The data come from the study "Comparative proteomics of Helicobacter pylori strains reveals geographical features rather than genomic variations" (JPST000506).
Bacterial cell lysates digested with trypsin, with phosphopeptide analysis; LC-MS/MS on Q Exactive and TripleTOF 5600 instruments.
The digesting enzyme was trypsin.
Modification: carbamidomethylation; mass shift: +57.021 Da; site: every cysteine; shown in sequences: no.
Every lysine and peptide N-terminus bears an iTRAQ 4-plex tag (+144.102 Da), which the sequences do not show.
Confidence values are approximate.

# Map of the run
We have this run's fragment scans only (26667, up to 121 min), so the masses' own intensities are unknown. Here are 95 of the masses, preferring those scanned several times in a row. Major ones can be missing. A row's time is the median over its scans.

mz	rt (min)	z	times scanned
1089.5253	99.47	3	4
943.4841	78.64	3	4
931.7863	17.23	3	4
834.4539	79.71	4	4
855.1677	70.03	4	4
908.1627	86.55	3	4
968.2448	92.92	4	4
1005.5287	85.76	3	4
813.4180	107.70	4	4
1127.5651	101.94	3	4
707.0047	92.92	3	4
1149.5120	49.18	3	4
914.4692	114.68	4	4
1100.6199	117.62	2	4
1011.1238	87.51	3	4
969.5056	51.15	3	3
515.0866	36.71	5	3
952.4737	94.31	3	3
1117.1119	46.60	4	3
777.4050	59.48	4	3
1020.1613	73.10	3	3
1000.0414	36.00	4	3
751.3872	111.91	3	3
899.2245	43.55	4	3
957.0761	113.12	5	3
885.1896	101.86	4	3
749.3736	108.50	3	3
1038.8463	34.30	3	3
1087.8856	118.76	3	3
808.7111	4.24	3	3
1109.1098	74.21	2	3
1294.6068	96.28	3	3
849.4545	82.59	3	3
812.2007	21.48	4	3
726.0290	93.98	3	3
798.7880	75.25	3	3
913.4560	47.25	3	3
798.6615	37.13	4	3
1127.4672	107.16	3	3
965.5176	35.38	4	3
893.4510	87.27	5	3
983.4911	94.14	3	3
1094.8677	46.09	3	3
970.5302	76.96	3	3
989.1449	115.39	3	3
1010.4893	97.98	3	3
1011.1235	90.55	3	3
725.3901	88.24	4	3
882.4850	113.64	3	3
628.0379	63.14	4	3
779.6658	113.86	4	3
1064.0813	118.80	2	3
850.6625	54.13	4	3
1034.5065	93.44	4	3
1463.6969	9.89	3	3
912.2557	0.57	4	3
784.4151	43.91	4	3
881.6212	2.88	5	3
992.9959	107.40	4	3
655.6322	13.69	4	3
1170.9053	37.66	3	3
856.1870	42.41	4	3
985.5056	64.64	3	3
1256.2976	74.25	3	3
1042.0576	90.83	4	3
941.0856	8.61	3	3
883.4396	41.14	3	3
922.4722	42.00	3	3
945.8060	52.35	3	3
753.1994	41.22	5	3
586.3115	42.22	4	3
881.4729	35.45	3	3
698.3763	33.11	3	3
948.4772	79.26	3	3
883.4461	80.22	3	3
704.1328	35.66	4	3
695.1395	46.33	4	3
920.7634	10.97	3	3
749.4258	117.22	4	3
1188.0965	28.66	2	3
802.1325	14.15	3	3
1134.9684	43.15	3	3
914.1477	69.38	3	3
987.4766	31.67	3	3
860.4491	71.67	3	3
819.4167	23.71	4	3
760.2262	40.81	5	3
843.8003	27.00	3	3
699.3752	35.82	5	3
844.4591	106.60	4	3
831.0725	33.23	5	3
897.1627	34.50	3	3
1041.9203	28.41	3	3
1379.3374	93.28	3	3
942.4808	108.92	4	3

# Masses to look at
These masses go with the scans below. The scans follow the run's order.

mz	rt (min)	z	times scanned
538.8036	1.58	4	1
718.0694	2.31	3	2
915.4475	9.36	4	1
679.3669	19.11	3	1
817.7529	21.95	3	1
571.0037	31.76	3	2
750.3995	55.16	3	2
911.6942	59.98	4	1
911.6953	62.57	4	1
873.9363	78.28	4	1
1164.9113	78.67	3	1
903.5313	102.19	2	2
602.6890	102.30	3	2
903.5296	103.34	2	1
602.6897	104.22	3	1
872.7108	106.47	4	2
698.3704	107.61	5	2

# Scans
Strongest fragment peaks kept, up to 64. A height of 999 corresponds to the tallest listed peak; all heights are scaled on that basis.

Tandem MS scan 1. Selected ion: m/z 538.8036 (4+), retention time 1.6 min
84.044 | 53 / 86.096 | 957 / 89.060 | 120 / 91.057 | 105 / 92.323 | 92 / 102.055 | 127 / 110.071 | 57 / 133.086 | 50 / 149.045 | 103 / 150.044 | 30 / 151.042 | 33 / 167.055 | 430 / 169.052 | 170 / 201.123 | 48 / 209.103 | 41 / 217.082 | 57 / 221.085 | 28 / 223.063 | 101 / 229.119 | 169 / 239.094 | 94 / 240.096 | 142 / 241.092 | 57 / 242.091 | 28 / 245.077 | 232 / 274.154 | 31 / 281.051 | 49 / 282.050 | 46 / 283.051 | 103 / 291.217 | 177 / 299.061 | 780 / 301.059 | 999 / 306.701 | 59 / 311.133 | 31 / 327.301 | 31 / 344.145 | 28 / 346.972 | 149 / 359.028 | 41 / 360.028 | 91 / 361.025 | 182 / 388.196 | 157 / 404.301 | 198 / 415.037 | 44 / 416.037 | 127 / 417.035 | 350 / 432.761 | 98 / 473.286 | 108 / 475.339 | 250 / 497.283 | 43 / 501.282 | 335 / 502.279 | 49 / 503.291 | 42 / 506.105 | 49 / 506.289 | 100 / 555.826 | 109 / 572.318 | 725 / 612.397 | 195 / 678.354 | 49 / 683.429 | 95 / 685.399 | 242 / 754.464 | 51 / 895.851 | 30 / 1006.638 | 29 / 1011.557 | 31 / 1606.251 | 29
What each peak is:
- 291.217: y1 +K
- 404.301: y2 +L
- 475.339: y3 +A
- 612.397: y4 +H
- 306.701: y4++
- 683.429: y5 +A
- 754.464: y6 +A
- 1011.557: y8 +EQ
- 506.289: y8++
- 555.826: y9++ +V
- 274.154: b1 +E
- 388.196: b2 +N
- 501.282: b3 +L
- 572.318: b4 +A
- 685.399: b5 +L
- 497.283: y8-H2O++
- 473.286: a3
- 201.123: int LD-CO
- 209.103: int AH
- 217.082: int DE-CO
- 229.119: int LD
- 245.077: int DE
- 344.145: int DEV
- 84.044: Imm-E-H2O
- 86.096: Imm-L/I
- 102.055: Imm-E
- 110.071: Imm-H
Interpretation: ENLALLDEVEQAAHALK
Chance of being right: 99%

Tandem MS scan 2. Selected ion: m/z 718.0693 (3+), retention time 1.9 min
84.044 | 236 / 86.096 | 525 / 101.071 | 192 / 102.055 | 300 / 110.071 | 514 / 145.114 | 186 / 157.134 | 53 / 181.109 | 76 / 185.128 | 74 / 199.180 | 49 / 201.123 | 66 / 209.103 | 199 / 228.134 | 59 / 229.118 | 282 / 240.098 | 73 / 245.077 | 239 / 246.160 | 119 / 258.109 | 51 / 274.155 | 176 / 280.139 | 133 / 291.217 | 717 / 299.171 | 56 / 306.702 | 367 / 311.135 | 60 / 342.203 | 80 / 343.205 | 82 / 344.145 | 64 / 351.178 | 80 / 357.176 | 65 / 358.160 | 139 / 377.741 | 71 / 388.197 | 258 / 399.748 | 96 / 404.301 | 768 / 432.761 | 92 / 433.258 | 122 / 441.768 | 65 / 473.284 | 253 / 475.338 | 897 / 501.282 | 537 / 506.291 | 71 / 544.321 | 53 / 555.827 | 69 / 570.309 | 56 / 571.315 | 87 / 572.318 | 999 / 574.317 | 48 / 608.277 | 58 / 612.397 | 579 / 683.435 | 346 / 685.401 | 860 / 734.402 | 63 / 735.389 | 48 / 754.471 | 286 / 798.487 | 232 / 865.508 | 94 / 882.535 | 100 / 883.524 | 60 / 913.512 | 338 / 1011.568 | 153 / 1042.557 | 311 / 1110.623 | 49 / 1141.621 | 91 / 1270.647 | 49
The same neutral mass as scan 1, in a different charge state and at about the same time. Recurring here: that scan's y3, y4, y4++, y5, y6, y8, y8++ and y9++.
What each peak is:
- 291.217: y1 +K
- 404.301: y2 +L
- 475.338: y3 +A
- 612.397: y4 +H
- 306.702: y4++
- 683.435: y5 +A
- 754.471: y6 +A
- 377.741: y6++
- 882.535: y7 +Q
- 441.768: y7++
- 1011.568: y8 +E
- 506.291: y8++
- 555.827: y9++ +V
- 734.402: y12++ +LDE
- 274.155: b1 +E
- 388.197: b2 +N
- 501.282: b3 +L
- 572.318: b4 +A
- 685.401: b5 +L
- 798.487: b6 +L
- 913.512: b7 +D
- 1042.557: b8 +E
- 1141.621: b9 +V
- 865.508: y7-NH3
- 433.258: y7-NH3++
- 246.160: a1
- 473.284: a3
- 544.321: a4
- 157.134: int LA-CO
- 181.109: int AH-CO
- 185.128: int LA
- 201.123: int LD-CO
- 209.103: int AH
- 228.134: int NL
- 229.118: int LD
- 240.098: int EQ-H2O
- 245.077: int DE
- 258.109: int EQ
- 280.139: int AAH
- 299.171: int NLA
- 342.203: int LLD
- 344.145: int DEV
- 351.178: int AAHA
- 357.176: int VEQ
- 358.160: int LDE
- 84.044: Imm-E-H2O
- 86.096: Imm-L/I
- 101.071: Imm-Q
- 102.055: Imm-E
- 110.071: Imm-H
Interpretation: ENLALLDEVEQAAHALK
Chance of being right: 99%

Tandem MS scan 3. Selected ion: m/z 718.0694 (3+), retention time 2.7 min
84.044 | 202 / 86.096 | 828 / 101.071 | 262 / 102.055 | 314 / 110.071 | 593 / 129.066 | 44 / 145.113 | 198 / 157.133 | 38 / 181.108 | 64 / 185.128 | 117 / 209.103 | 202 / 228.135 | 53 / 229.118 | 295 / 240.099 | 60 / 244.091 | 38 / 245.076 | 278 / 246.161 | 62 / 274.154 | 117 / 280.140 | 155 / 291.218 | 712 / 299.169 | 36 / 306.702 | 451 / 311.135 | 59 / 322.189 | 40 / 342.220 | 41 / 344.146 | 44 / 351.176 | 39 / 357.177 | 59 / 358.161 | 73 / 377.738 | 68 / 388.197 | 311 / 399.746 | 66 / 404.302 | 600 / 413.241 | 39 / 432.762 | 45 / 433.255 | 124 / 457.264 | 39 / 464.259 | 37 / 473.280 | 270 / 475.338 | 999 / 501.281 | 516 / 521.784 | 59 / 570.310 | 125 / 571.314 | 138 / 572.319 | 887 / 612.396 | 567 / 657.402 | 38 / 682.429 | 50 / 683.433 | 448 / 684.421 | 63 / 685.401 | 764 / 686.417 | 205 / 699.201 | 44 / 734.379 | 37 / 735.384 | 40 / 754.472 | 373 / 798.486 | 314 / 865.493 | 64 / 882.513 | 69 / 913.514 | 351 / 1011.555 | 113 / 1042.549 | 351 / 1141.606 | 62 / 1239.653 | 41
Same precursor as scan 2. Shared peaks include scan 2's y1, y2, y3, y4, y4++, y5, y6 and y6++.
What each peak is:
- 291.218: y1 +K
- 404.302: y2 +L
- 475.338: y3 +A
- 612.396: y4 +H
- 306.702: y4++
- 683.433: y5 +A
- 342.220: y5++
- 754.472: y6 +A
- 377.738: y6++
- 274.154: b1 +E
- 388.197: b2 +N
- 501.281: b3 +L
- 572.319: b4 +A
- 685.401: b5 +L
- 798.486: b6 +L
- 913.514: b7 +D
- 1042.549: b8 +E
- 865.493: y7-NH3
- 433.255: y7-NH3++
- 246.161: a1
- 473.280: a3
- 657.402: a5
- 157.133: int LA-CO
- 181.108: int AH-CO
- 185.128: int LA
- 209.103: int AH
- 228.135: int NL
- 229.118: int LD
- 245.076: int DE
- 280.140: int AAH
- 322.189: int HAL
- 344.146: int DEV
- 351.176: int AAHA
- 357.177: int VEQ
- 358.161: int LDE
- 413.241: int ALLD
- 84.044: Imm-E-H2O
- 86.096: Imm-L/I
- 101.071: Imm-Q
- 102.055: Imm-E
- 110.071: Imm-H
Interpretation: ENLALLDEVEQAAHALK
Chance of being right: 99%

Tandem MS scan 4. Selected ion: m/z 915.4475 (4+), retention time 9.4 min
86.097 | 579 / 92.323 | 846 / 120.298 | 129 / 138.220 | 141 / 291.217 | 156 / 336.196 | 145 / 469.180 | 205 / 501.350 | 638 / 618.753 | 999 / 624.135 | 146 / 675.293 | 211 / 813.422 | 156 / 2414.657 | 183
What each peak is:
- 291.217: y1 +K
- 501.350: y3 +PL
- 469.180: b6++
- 618.753: b9++ +LAD
- 675.293: b10++ +L
- 86.097: Imm-L/I
Interpretation: M(+15.99)YHDDDLADLVFPSSATADTSIFAGQNDPLK
Chance of being right: 60%

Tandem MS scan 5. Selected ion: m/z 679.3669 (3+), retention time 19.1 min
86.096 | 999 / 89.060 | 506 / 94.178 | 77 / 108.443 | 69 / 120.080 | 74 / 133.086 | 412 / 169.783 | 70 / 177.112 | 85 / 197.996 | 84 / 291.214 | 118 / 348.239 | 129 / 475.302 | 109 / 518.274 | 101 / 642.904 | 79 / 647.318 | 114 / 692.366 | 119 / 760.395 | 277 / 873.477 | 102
What each peak is:
- 291.214: y1 +K
- 348.239: y2 +G
- 692.366: y6
- 518.274: b3 +EIM
- 647.318: b4 +E
- 760.395: b5 +I
- 873.477: b6 +L
- 86.096: Imm-L/I
Interpretation: EIMEILQTELGESAGK
Chance of being right: 90%

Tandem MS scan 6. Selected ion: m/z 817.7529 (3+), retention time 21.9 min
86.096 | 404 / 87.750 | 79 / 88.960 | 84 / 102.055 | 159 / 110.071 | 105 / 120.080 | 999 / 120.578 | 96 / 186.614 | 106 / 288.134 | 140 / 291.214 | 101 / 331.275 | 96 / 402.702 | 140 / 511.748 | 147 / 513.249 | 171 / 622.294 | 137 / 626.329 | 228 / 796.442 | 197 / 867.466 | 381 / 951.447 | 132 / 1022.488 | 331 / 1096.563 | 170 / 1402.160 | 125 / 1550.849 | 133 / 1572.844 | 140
What each peak is:
- 513.249: y4
- 626.329: y5 +L
- 796.442: y7 +AV
- 867.466: y8 +A
- 1096.563: y11 +ASA
- 622.294: b4
- 951.447: b7 +LSE
- 1022.488: b8 +A
- 86.096: Imm-L/I
- 102.055: Imm-E
- 110.071: Imm-H
- 120.080: Imm-F
Interpretation: NFESLSEAFSVASAAAVLSHNR
Chance of being right: 90%

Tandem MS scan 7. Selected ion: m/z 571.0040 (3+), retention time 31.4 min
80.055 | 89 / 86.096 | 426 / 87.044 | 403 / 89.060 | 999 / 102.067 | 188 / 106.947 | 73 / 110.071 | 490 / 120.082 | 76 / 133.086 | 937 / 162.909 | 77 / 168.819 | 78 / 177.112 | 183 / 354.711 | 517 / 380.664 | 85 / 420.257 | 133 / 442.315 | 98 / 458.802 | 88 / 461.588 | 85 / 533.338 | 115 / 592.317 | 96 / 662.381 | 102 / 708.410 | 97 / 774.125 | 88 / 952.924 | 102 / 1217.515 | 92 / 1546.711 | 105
What each peak is:
- 420.257: y2 +EK
- 533.338: y3 +L
- 662.381: y4 +E
- 461.588: y10+++
- 442.315: b3 +ALL
- 708.410: b5 +EH
- 354.711: b5++
- 86.096: Imm-L/I
- 110.071: Imm-H
Interpretation: ALLEHLIDELEK
Chance of being right: 70%

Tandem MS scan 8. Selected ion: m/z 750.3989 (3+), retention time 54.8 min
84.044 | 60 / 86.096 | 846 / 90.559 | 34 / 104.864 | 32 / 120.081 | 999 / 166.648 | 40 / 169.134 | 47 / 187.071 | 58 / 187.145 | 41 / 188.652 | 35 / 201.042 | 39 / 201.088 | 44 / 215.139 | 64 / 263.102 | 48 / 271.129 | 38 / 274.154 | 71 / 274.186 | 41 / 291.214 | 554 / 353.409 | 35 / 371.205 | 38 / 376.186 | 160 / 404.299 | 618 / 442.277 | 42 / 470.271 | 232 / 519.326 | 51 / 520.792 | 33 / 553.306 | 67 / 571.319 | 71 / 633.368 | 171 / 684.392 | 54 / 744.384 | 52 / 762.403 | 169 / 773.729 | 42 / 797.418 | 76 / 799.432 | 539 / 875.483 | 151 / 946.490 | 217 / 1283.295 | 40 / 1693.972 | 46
What each peak is:
- 291.214: y1 +K
- 404.299: y2 +I
- 519.326: y3 +D
- 633.368: y4 +N
- 762.403: y5 +E
- 875.483: y6 +L
- 274.154: b1 +E
- 371.205: b2 +P
- 470.271: b3 +V
- 571.319: b4 +T
- 799.432: b6 +LD
- 946.490: b7 +F
- 274.186: y1-NH3
- 553.306: b4-H2O
- 442.277: a3
- 744.384: p-H2O+++
- 187.071: int DA
- 187.145: int TL-CO
- 201.088: int AE
- 215.139: int TL
- 263.102: int DF
- 376.186: int LDF
- 84.044: Imm-E-H2O
- 86.096: Imm-L/I
- 120.081: Imm-F
Interpretation: EPVTLDFLDAELENDIK
Chance of being right: 99%

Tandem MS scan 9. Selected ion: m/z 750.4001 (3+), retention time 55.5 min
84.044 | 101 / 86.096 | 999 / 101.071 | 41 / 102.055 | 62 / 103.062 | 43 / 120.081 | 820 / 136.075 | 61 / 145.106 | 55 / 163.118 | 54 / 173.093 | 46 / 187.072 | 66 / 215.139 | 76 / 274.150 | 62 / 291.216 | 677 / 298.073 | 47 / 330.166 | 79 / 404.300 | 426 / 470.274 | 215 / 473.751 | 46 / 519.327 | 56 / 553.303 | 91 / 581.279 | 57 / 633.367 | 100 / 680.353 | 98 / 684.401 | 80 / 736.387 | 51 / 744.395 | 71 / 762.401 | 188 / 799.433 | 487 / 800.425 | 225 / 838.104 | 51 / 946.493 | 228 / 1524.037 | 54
The same precursor as scan 8. Recurring here: scan 8's b3, b6, b7, y1, y2, y3, y4 and y5.
What each peak is:
- 291.216: y1 +K
- 404.300: y2 +I
- 519.327: y3 +D
- 633.367: y4 +N
- 762.401: y5 +E
- 274.150: b1 +E
- 470.274: b3 +PV
- 684.401: b5 +TL
- 799.433: b6 +D
- 946.493: b7 +F
- 553.303: b4-H2O
- 744.395: p-H2O+++
- 187.072: int DA
- 215.139: int TL
- 330.166: int TLD
- 84.044: Imm-E-H2O
- 86.096: Imm-L/I
- 102.055: Imm-E
- 120.081: Imm-F
Interpretation: EPVTLDFLDAELENDIK
Chance of being right: 99%

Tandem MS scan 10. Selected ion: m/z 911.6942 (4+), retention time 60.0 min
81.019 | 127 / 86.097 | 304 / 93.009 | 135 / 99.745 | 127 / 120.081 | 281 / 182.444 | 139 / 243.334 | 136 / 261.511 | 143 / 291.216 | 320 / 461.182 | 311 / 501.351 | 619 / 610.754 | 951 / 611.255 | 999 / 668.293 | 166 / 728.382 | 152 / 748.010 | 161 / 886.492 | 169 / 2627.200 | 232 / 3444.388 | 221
What each peak is:
- 291.216: y1 +K
- 501.351: y3 +PL
- 461.182: b6++
- 610.754: b9++ +LAD
- 86.097: Imm-L/I
- 120.081: Imm-F
- 611.255: b9++ isotope
Interpretation: MYHDDDLADLVFPSSATADTSIFAGQNDPLK via the M+1 peak
Chance of being right: 50%
Other possibilities: MYHDDDLADLVFPSSATADTSIFAGQN(+0.98)DPLK, 10%
Deamidation and a 13C precursor both add about 1 Da.

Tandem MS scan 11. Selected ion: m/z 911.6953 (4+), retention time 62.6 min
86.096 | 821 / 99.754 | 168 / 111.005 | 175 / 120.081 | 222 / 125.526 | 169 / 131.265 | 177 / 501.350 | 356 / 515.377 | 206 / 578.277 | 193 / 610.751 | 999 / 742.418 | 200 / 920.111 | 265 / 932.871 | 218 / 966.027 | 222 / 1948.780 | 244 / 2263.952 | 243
What each peak is:
- 501.350: y3 +PLK
- 610.751: b9++
- 86.096: Imm-L/I
- 120.081: Imm-F
Interpretation: MYHDDDLADLVFPSSATADTSIFAGQNDPLK via the M+1 peak
Chance of being right: 55%

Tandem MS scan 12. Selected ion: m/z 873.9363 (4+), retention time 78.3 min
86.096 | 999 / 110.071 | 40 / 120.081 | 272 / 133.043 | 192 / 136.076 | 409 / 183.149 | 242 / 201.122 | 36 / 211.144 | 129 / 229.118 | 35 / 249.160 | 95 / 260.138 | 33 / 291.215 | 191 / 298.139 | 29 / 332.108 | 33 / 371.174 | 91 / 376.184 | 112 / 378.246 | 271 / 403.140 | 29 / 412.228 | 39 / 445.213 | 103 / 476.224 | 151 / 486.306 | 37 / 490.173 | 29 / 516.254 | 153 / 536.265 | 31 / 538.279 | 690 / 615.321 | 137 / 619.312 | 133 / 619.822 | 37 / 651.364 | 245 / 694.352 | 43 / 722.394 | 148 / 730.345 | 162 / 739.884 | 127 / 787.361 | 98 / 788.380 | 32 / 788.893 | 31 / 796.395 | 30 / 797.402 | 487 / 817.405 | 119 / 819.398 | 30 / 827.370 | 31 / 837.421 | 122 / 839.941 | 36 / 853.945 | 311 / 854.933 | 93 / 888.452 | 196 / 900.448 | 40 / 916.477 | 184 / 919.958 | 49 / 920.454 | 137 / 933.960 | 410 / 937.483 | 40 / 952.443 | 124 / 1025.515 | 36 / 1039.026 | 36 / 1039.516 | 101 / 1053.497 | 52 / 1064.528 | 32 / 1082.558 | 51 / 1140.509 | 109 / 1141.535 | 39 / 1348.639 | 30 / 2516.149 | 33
What each peak is:
- 291.215: y1 +K
- 378.246: y2 +S
- 538.279: y3 +C
- 651.364: y4 +I
- 722.394: y5 +A
- 837.421: y6 +D
- 952.443: y7 +D
- 1053.497: y8 +T
- 260.138: b1 +D
- 445.213: b3 +NA
- 516.254: b4 +A
- 615.321: b5 +V
- 730.345: b6 +D
- 787.361: b7 +G
- 900.448: b8 +I
- 619.312: b11++ +SLH
- 739.884: b13++ +LQ
- 797.402: b14++ +D
- 853.945: b15++ +I
- 933.960: b16++ +C
- 1039.026: b18++ +PL
- 1082.558: b10-H2O
- 788.893: b14-NH3++
- 183.149: int PL-CO
- 201.122: int IS
- 211.144: int PL
- 229.118: int DI
- 332.108: int TDD
- 371.174: int ICP
- 86.096: Imm-L/I
- 110.071: Imm-H
- 133.043: Imm-C(cam)
- 136.076: Imm-Y
Interpretation: DNAAVDGISLHLQDICPLLYSTDDAICSK
Chance of being right: 99%

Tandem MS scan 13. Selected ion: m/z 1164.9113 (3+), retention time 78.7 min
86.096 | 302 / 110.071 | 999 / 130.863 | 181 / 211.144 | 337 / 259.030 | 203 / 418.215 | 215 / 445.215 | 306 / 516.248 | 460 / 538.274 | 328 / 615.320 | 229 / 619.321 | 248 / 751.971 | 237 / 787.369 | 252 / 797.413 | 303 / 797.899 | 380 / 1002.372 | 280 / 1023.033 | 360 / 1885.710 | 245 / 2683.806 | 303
The same neutral mass as scan 12, at another charge and at about the same time. Recurring here: that scan's b3, b4, b5, b7, b11++, b14++ and y3.
What each peak is:
- 538.274: y3 +CSK
- 445.215: b3 +DNA
- 516.248: b4 +A
- 615.320: b5 +V
- 787.369: b7 +DG
- 619.321: b11++
- 797.413: b14++ +LQD
- 211.144: int PL
- 86.096: Imm-L/I
- 110.071: Imm-H
Interpretation: DNAAVDGISLHLQDICPLLYSTDDAICSK
Chance of being right: 90%

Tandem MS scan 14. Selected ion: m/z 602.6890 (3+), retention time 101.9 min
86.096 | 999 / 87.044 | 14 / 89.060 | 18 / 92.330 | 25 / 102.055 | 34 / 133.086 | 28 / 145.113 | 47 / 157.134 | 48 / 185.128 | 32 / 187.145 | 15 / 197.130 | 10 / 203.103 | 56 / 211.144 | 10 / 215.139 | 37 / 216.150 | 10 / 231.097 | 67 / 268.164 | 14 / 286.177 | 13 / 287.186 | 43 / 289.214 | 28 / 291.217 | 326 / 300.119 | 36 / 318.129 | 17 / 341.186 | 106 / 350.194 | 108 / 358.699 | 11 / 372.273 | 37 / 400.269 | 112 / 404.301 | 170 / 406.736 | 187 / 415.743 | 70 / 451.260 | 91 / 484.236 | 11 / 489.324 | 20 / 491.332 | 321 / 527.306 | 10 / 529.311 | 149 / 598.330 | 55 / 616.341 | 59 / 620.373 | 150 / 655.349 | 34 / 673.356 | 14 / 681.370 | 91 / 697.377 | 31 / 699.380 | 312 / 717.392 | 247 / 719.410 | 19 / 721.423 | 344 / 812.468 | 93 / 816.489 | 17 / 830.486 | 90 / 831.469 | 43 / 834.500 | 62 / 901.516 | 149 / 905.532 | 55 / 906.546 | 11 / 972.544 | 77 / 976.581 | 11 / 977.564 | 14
What each peak is:
- 291.217: y1 +K
- 404.301: y2 +L
- 491.332: y3 +S
- 620.373: y4 +E
- 721.423: y5 +T
- 834.500: y6 +I
- 905.532: y7 +A
- 976.581: y8 +A
- 216.150: b1 +A
- 287.186: b2 +A
- 400.269: b3 +L
- 529.311: b4 +E
- 616.341: b5 +S
- 717.392: b6 +T
- 830.486: b7 +L
- 901.516: b8 +A
- 972.544: b9 +A
- 816.489: y6-H2O
- 598.330: b5-H2O
- 699.380: b6-H2O
- 812.468: b7-H2O
- 372.273: a3
- 157.134: int AL-CO
- 185.128: int AL
- 187.145: int TL-CO
- 197.130: int TL-H2O
- 203.103: int TE-CO
- 215.139: int TL
- 231.097: int TE
- 268.164: int TLA-H2O
- 286.177: int TLA
- 300.119: int EST-H2O
- 318.129: int EST
- 86.096: Imm-L/I
- 102.055: Imm-E
Interpretation: AALESTLAAITESLK
Chance of being right: 99%

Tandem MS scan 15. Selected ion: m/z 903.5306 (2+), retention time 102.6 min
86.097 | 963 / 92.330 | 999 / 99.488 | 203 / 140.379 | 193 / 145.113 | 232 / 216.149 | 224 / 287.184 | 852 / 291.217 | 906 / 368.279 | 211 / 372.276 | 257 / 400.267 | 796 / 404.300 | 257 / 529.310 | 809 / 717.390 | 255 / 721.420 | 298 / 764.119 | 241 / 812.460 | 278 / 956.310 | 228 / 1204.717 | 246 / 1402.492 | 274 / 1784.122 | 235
Same neutral mass as scan 14, in a different charge state. Recurring here: scan 14's b1, b2, b3, b4, b6, y1, y2 and y5.
What each peak is:
- 291.217: y1 +K
- 404.300: y2 +L
- 721.420: y5 +TES
- 216.149: b1 +A
- 287.184: b2 +A
- 400.267: b3 +L
- 529.310: b4 +E
- 717.390: b6 +ST
- 812.460: b7-H2O
- 372.276: a3
- 86.097: Imm-L/I
Interpretation: AALESTLAAITESLK
Chance of being right: 99%

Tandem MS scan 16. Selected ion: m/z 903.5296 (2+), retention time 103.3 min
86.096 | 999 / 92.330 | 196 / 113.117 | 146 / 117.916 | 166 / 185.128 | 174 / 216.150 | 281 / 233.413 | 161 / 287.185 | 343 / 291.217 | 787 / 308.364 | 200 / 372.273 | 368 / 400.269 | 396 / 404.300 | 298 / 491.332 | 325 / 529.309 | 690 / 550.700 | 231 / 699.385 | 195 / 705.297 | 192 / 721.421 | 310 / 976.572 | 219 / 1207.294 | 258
Same neutral mass as scan 14, in a different charge state. The peaks in common include that scan's b2, b3, b4, y1, y2, y3, y5 and y8.
What each peak is:
- 291.217: y1 +K
- 404.300: y2 +L
- 491.332: y3 +S
- 721.421: y5 +TE
- 976.572: y8 +AAI
- 216.150: b1 +A
- 287.185: b2 +A
- 400.269: b3 +L
- 529.309: b4 +E
- 699.385: b6-H2O
- 372.273: a3
- 185.128: int AL
- 86.096: Imm-L/I
Interpretation: AALESTLAAITESLK
Chance of being right: 99%

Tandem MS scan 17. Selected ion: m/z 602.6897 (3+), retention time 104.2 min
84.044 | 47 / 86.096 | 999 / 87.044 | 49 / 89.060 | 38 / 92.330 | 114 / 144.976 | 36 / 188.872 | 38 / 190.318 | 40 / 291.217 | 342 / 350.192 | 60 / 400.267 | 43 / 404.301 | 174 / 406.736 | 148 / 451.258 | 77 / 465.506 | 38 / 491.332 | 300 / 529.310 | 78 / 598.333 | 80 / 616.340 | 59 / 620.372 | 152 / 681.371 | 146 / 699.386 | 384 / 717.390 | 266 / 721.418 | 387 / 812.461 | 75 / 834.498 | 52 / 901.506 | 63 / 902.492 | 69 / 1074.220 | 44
The same neutral mass as scan 15, at another charge, but 2 min later. Shared peaks include scan 15's b3, b4, b6, y1, y2 and y5.
What each peak is:
- 291.217: y1 +K
- 404.301: y2 +L
- 491.332: y3 +S
- 620.372: y4 +E
- 721.418: y5 +T
- 834.498: y6 +I
- 400.267: b3 +AAL
- 529.310: b4 +E
- 616.340: b5 +S
- 717.390: b6 +T
- 901.506: b8 +LA
- 598.333: b5-H2O
- 699.386: b6-H2O
- 812.461: b7-H2O
- 84.044: Imm-E-H2O
- 86.096: Imm-L/I
Interpretation: AALESTLAAITESLK
Chance of being right: 99%

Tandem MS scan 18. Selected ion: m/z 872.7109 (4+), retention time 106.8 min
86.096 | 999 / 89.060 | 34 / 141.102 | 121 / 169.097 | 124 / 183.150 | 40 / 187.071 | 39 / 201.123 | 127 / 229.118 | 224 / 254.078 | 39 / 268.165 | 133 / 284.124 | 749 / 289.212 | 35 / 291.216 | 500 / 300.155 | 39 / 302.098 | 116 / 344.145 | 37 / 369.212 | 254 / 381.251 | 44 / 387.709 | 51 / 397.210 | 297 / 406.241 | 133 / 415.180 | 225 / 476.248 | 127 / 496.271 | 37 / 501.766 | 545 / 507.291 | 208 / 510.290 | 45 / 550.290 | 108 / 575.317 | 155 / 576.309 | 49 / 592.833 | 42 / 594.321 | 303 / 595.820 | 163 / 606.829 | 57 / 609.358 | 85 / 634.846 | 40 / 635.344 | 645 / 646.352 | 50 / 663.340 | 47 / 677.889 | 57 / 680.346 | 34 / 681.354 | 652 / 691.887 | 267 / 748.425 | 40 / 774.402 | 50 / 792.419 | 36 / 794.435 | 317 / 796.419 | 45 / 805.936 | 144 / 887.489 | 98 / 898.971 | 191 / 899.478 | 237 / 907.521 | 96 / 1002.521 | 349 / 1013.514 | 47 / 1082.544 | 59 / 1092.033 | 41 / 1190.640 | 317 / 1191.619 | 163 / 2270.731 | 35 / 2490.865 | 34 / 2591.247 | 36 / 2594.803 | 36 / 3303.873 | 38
What each peak is:
- 291.216: y1 +K
- 406.241: y2 +D
- 507.291: y3 +T
- 594.321: y4 +S
- 681.354: y5 +S
- 794.435: y6 +I
- 907.521: y7 +I
- 1190.640: y10 +PAD
- 595.820: y10++
- 476.248: b3 +GHH
- 575.317: b4 +V
- 646.352: b5 +A
- 774.402: b6 +Q
- 387.709: b6++
- 887.489: b7 +L
- 1002.521: b8 +D
- 501.766: b8++
- 550.290: b9++ +P
- 606.829: b10++ +L
- 635.344: b11++ +G
- 691.887: b12++ +I
- 748.425: b13++ +L
- 805.936: b14++ +D
- 898.971: b16++ +AD
- 576.309: y4-H2O
- 663.340: y5-H2O
- 1082.544: b9-NH3
- 141.102: int PA-CO
- 169.097: int PA
- 187.071: int DA
- 201.123: int IS
- 229.118: int LD
- 268.165: int PLG
- 284.124: int PAD
- 300.155: int LDA
- 302.098: int DAD
- 344.145: int DLD
- 381.251: int PLGI
- 397.210: int PADI
- 415.180: int LDAD
- 510.290: int PADII
- 609.358: int PLGILD
- 86.096: Imm-L/I
- 899.478: b16++ isotope
Interpretation: GHHVAQLDPLGILDADLDSSVPADIISSTDK
Chance of being right: 99%

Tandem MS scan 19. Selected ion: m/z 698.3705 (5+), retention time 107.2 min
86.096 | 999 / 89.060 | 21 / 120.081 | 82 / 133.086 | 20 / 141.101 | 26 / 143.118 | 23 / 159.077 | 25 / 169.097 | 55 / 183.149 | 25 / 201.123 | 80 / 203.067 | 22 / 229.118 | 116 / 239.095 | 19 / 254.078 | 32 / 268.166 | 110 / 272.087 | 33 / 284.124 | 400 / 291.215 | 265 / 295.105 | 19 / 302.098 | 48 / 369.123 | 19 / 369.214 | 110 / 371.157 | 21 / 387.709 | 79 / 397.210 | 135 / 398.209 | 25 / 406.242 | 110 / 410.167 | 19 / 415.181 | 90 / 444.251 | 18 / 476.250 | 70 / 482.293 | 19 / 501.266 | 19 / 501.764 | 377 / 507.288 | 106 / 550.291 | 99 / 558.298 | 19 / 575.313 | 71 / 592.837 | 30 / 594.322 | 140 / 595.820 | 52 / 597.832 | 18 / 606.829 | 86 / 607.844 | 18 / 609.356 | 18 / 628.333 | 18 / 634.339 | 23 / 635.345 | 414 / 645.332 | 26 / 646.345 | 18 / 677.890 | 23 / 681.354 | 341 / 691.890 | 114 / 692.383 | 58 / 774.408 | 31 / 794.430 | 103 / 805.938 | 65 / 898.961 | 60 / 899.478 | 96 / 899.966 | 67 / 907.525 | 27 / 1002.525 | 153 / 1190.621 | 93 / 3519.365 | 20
Same neutral mass as scan 18, at another charge and at about the same time. The peaks in common include that scan's y2, y3, y4, y5, y6, y7, y10 and y10++.
What each peak is:
- 291.215: y1 +K
- 406.242: y2 +D
- 507.288: y3 +T
- 594.322: y4 +S
- 681.354: y5 +S
- 794.430: y6 +I
- 907.525: y7 +I
- 1190.621: y10 +PAD
- 595.820: y10++
- 476.250: b3 +GHH
- 575.313: b4 +V
- 646.345: b5 +A
- 774.408: b6 +Q
- 387.709: b6++
- 444.251: b7++ +L
- 1002.525: b8 +D
- 501.764: b8++
- 550.291: b9++ +P
- 606.829: b10++ +L
- 635.345: b11++ +G
- 691.890: b12++ +I
- 805.938: b14++ +LD
- 898.961: b16++ +AD
- 628.333: b5-H2O
- 597.832: b10-H2O++
- 141.101: int PA-CO
- 169.097: int PA
- 201.123: int IS
- 203.067: int DS
- 229.118: int LD
- 268.166: int PLG
- 284.124: int PAD
- 302.098: int DAD
- 397.210: int PADI
- 415.181: int LDAD
- 609.356: int PLGILD
- 86.096: Imm-L/I
Interpretation: GHHVAQLDPLGILDADLDSSVPADIISSTDK
Chance of being right: 99%

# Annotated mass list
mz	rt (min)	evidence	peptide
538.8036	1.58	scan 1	ENLALLDEVEQAAHALK
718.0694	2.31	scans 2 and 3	ENLALLDEVEQAAHALK
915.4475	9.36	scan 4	M(+15.99)YHDDDLADLVFPSSATADTSIFAGQNDPLK (uncertain)
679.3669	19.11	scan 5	EIMEILQTELGESAGK
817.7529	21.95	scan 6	NFESLSEAFSVASAAAVLSHNR
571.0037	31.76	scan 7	ALLEHLIDELEK (uncertain)
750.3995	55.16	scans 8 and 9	EPVTLDFLDAELENDIK
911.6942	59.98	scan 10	MYHDDDLADLVFPSSATADTSIFAGQNDPLK via the M+1 peak (only a guess)
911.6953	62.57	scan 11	MYHDDDLADLVFPSSATADTSIFAGQNDPLK via the M+1 peak (uncertain)
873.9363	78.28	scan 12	DNAAVDGISLHLQDICPLLYSTDDAICSK
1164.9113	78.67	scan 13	DNAAVDGISLHLQDICPLLYSTDDAICSK
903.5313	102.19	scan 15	AALESTLAAITESLK
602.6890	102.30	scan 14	AALESTLAAITESLK
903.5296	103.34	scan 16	AALESTLAAITESLK
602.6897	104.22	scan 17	AALESTLAAITESLK
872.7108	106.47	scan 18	GHHVAQLDPLGILDADLDSSVPADIISSTDK
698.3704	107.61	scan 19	GHHVAQLDPLGILDADLDSSVPADIISSTDK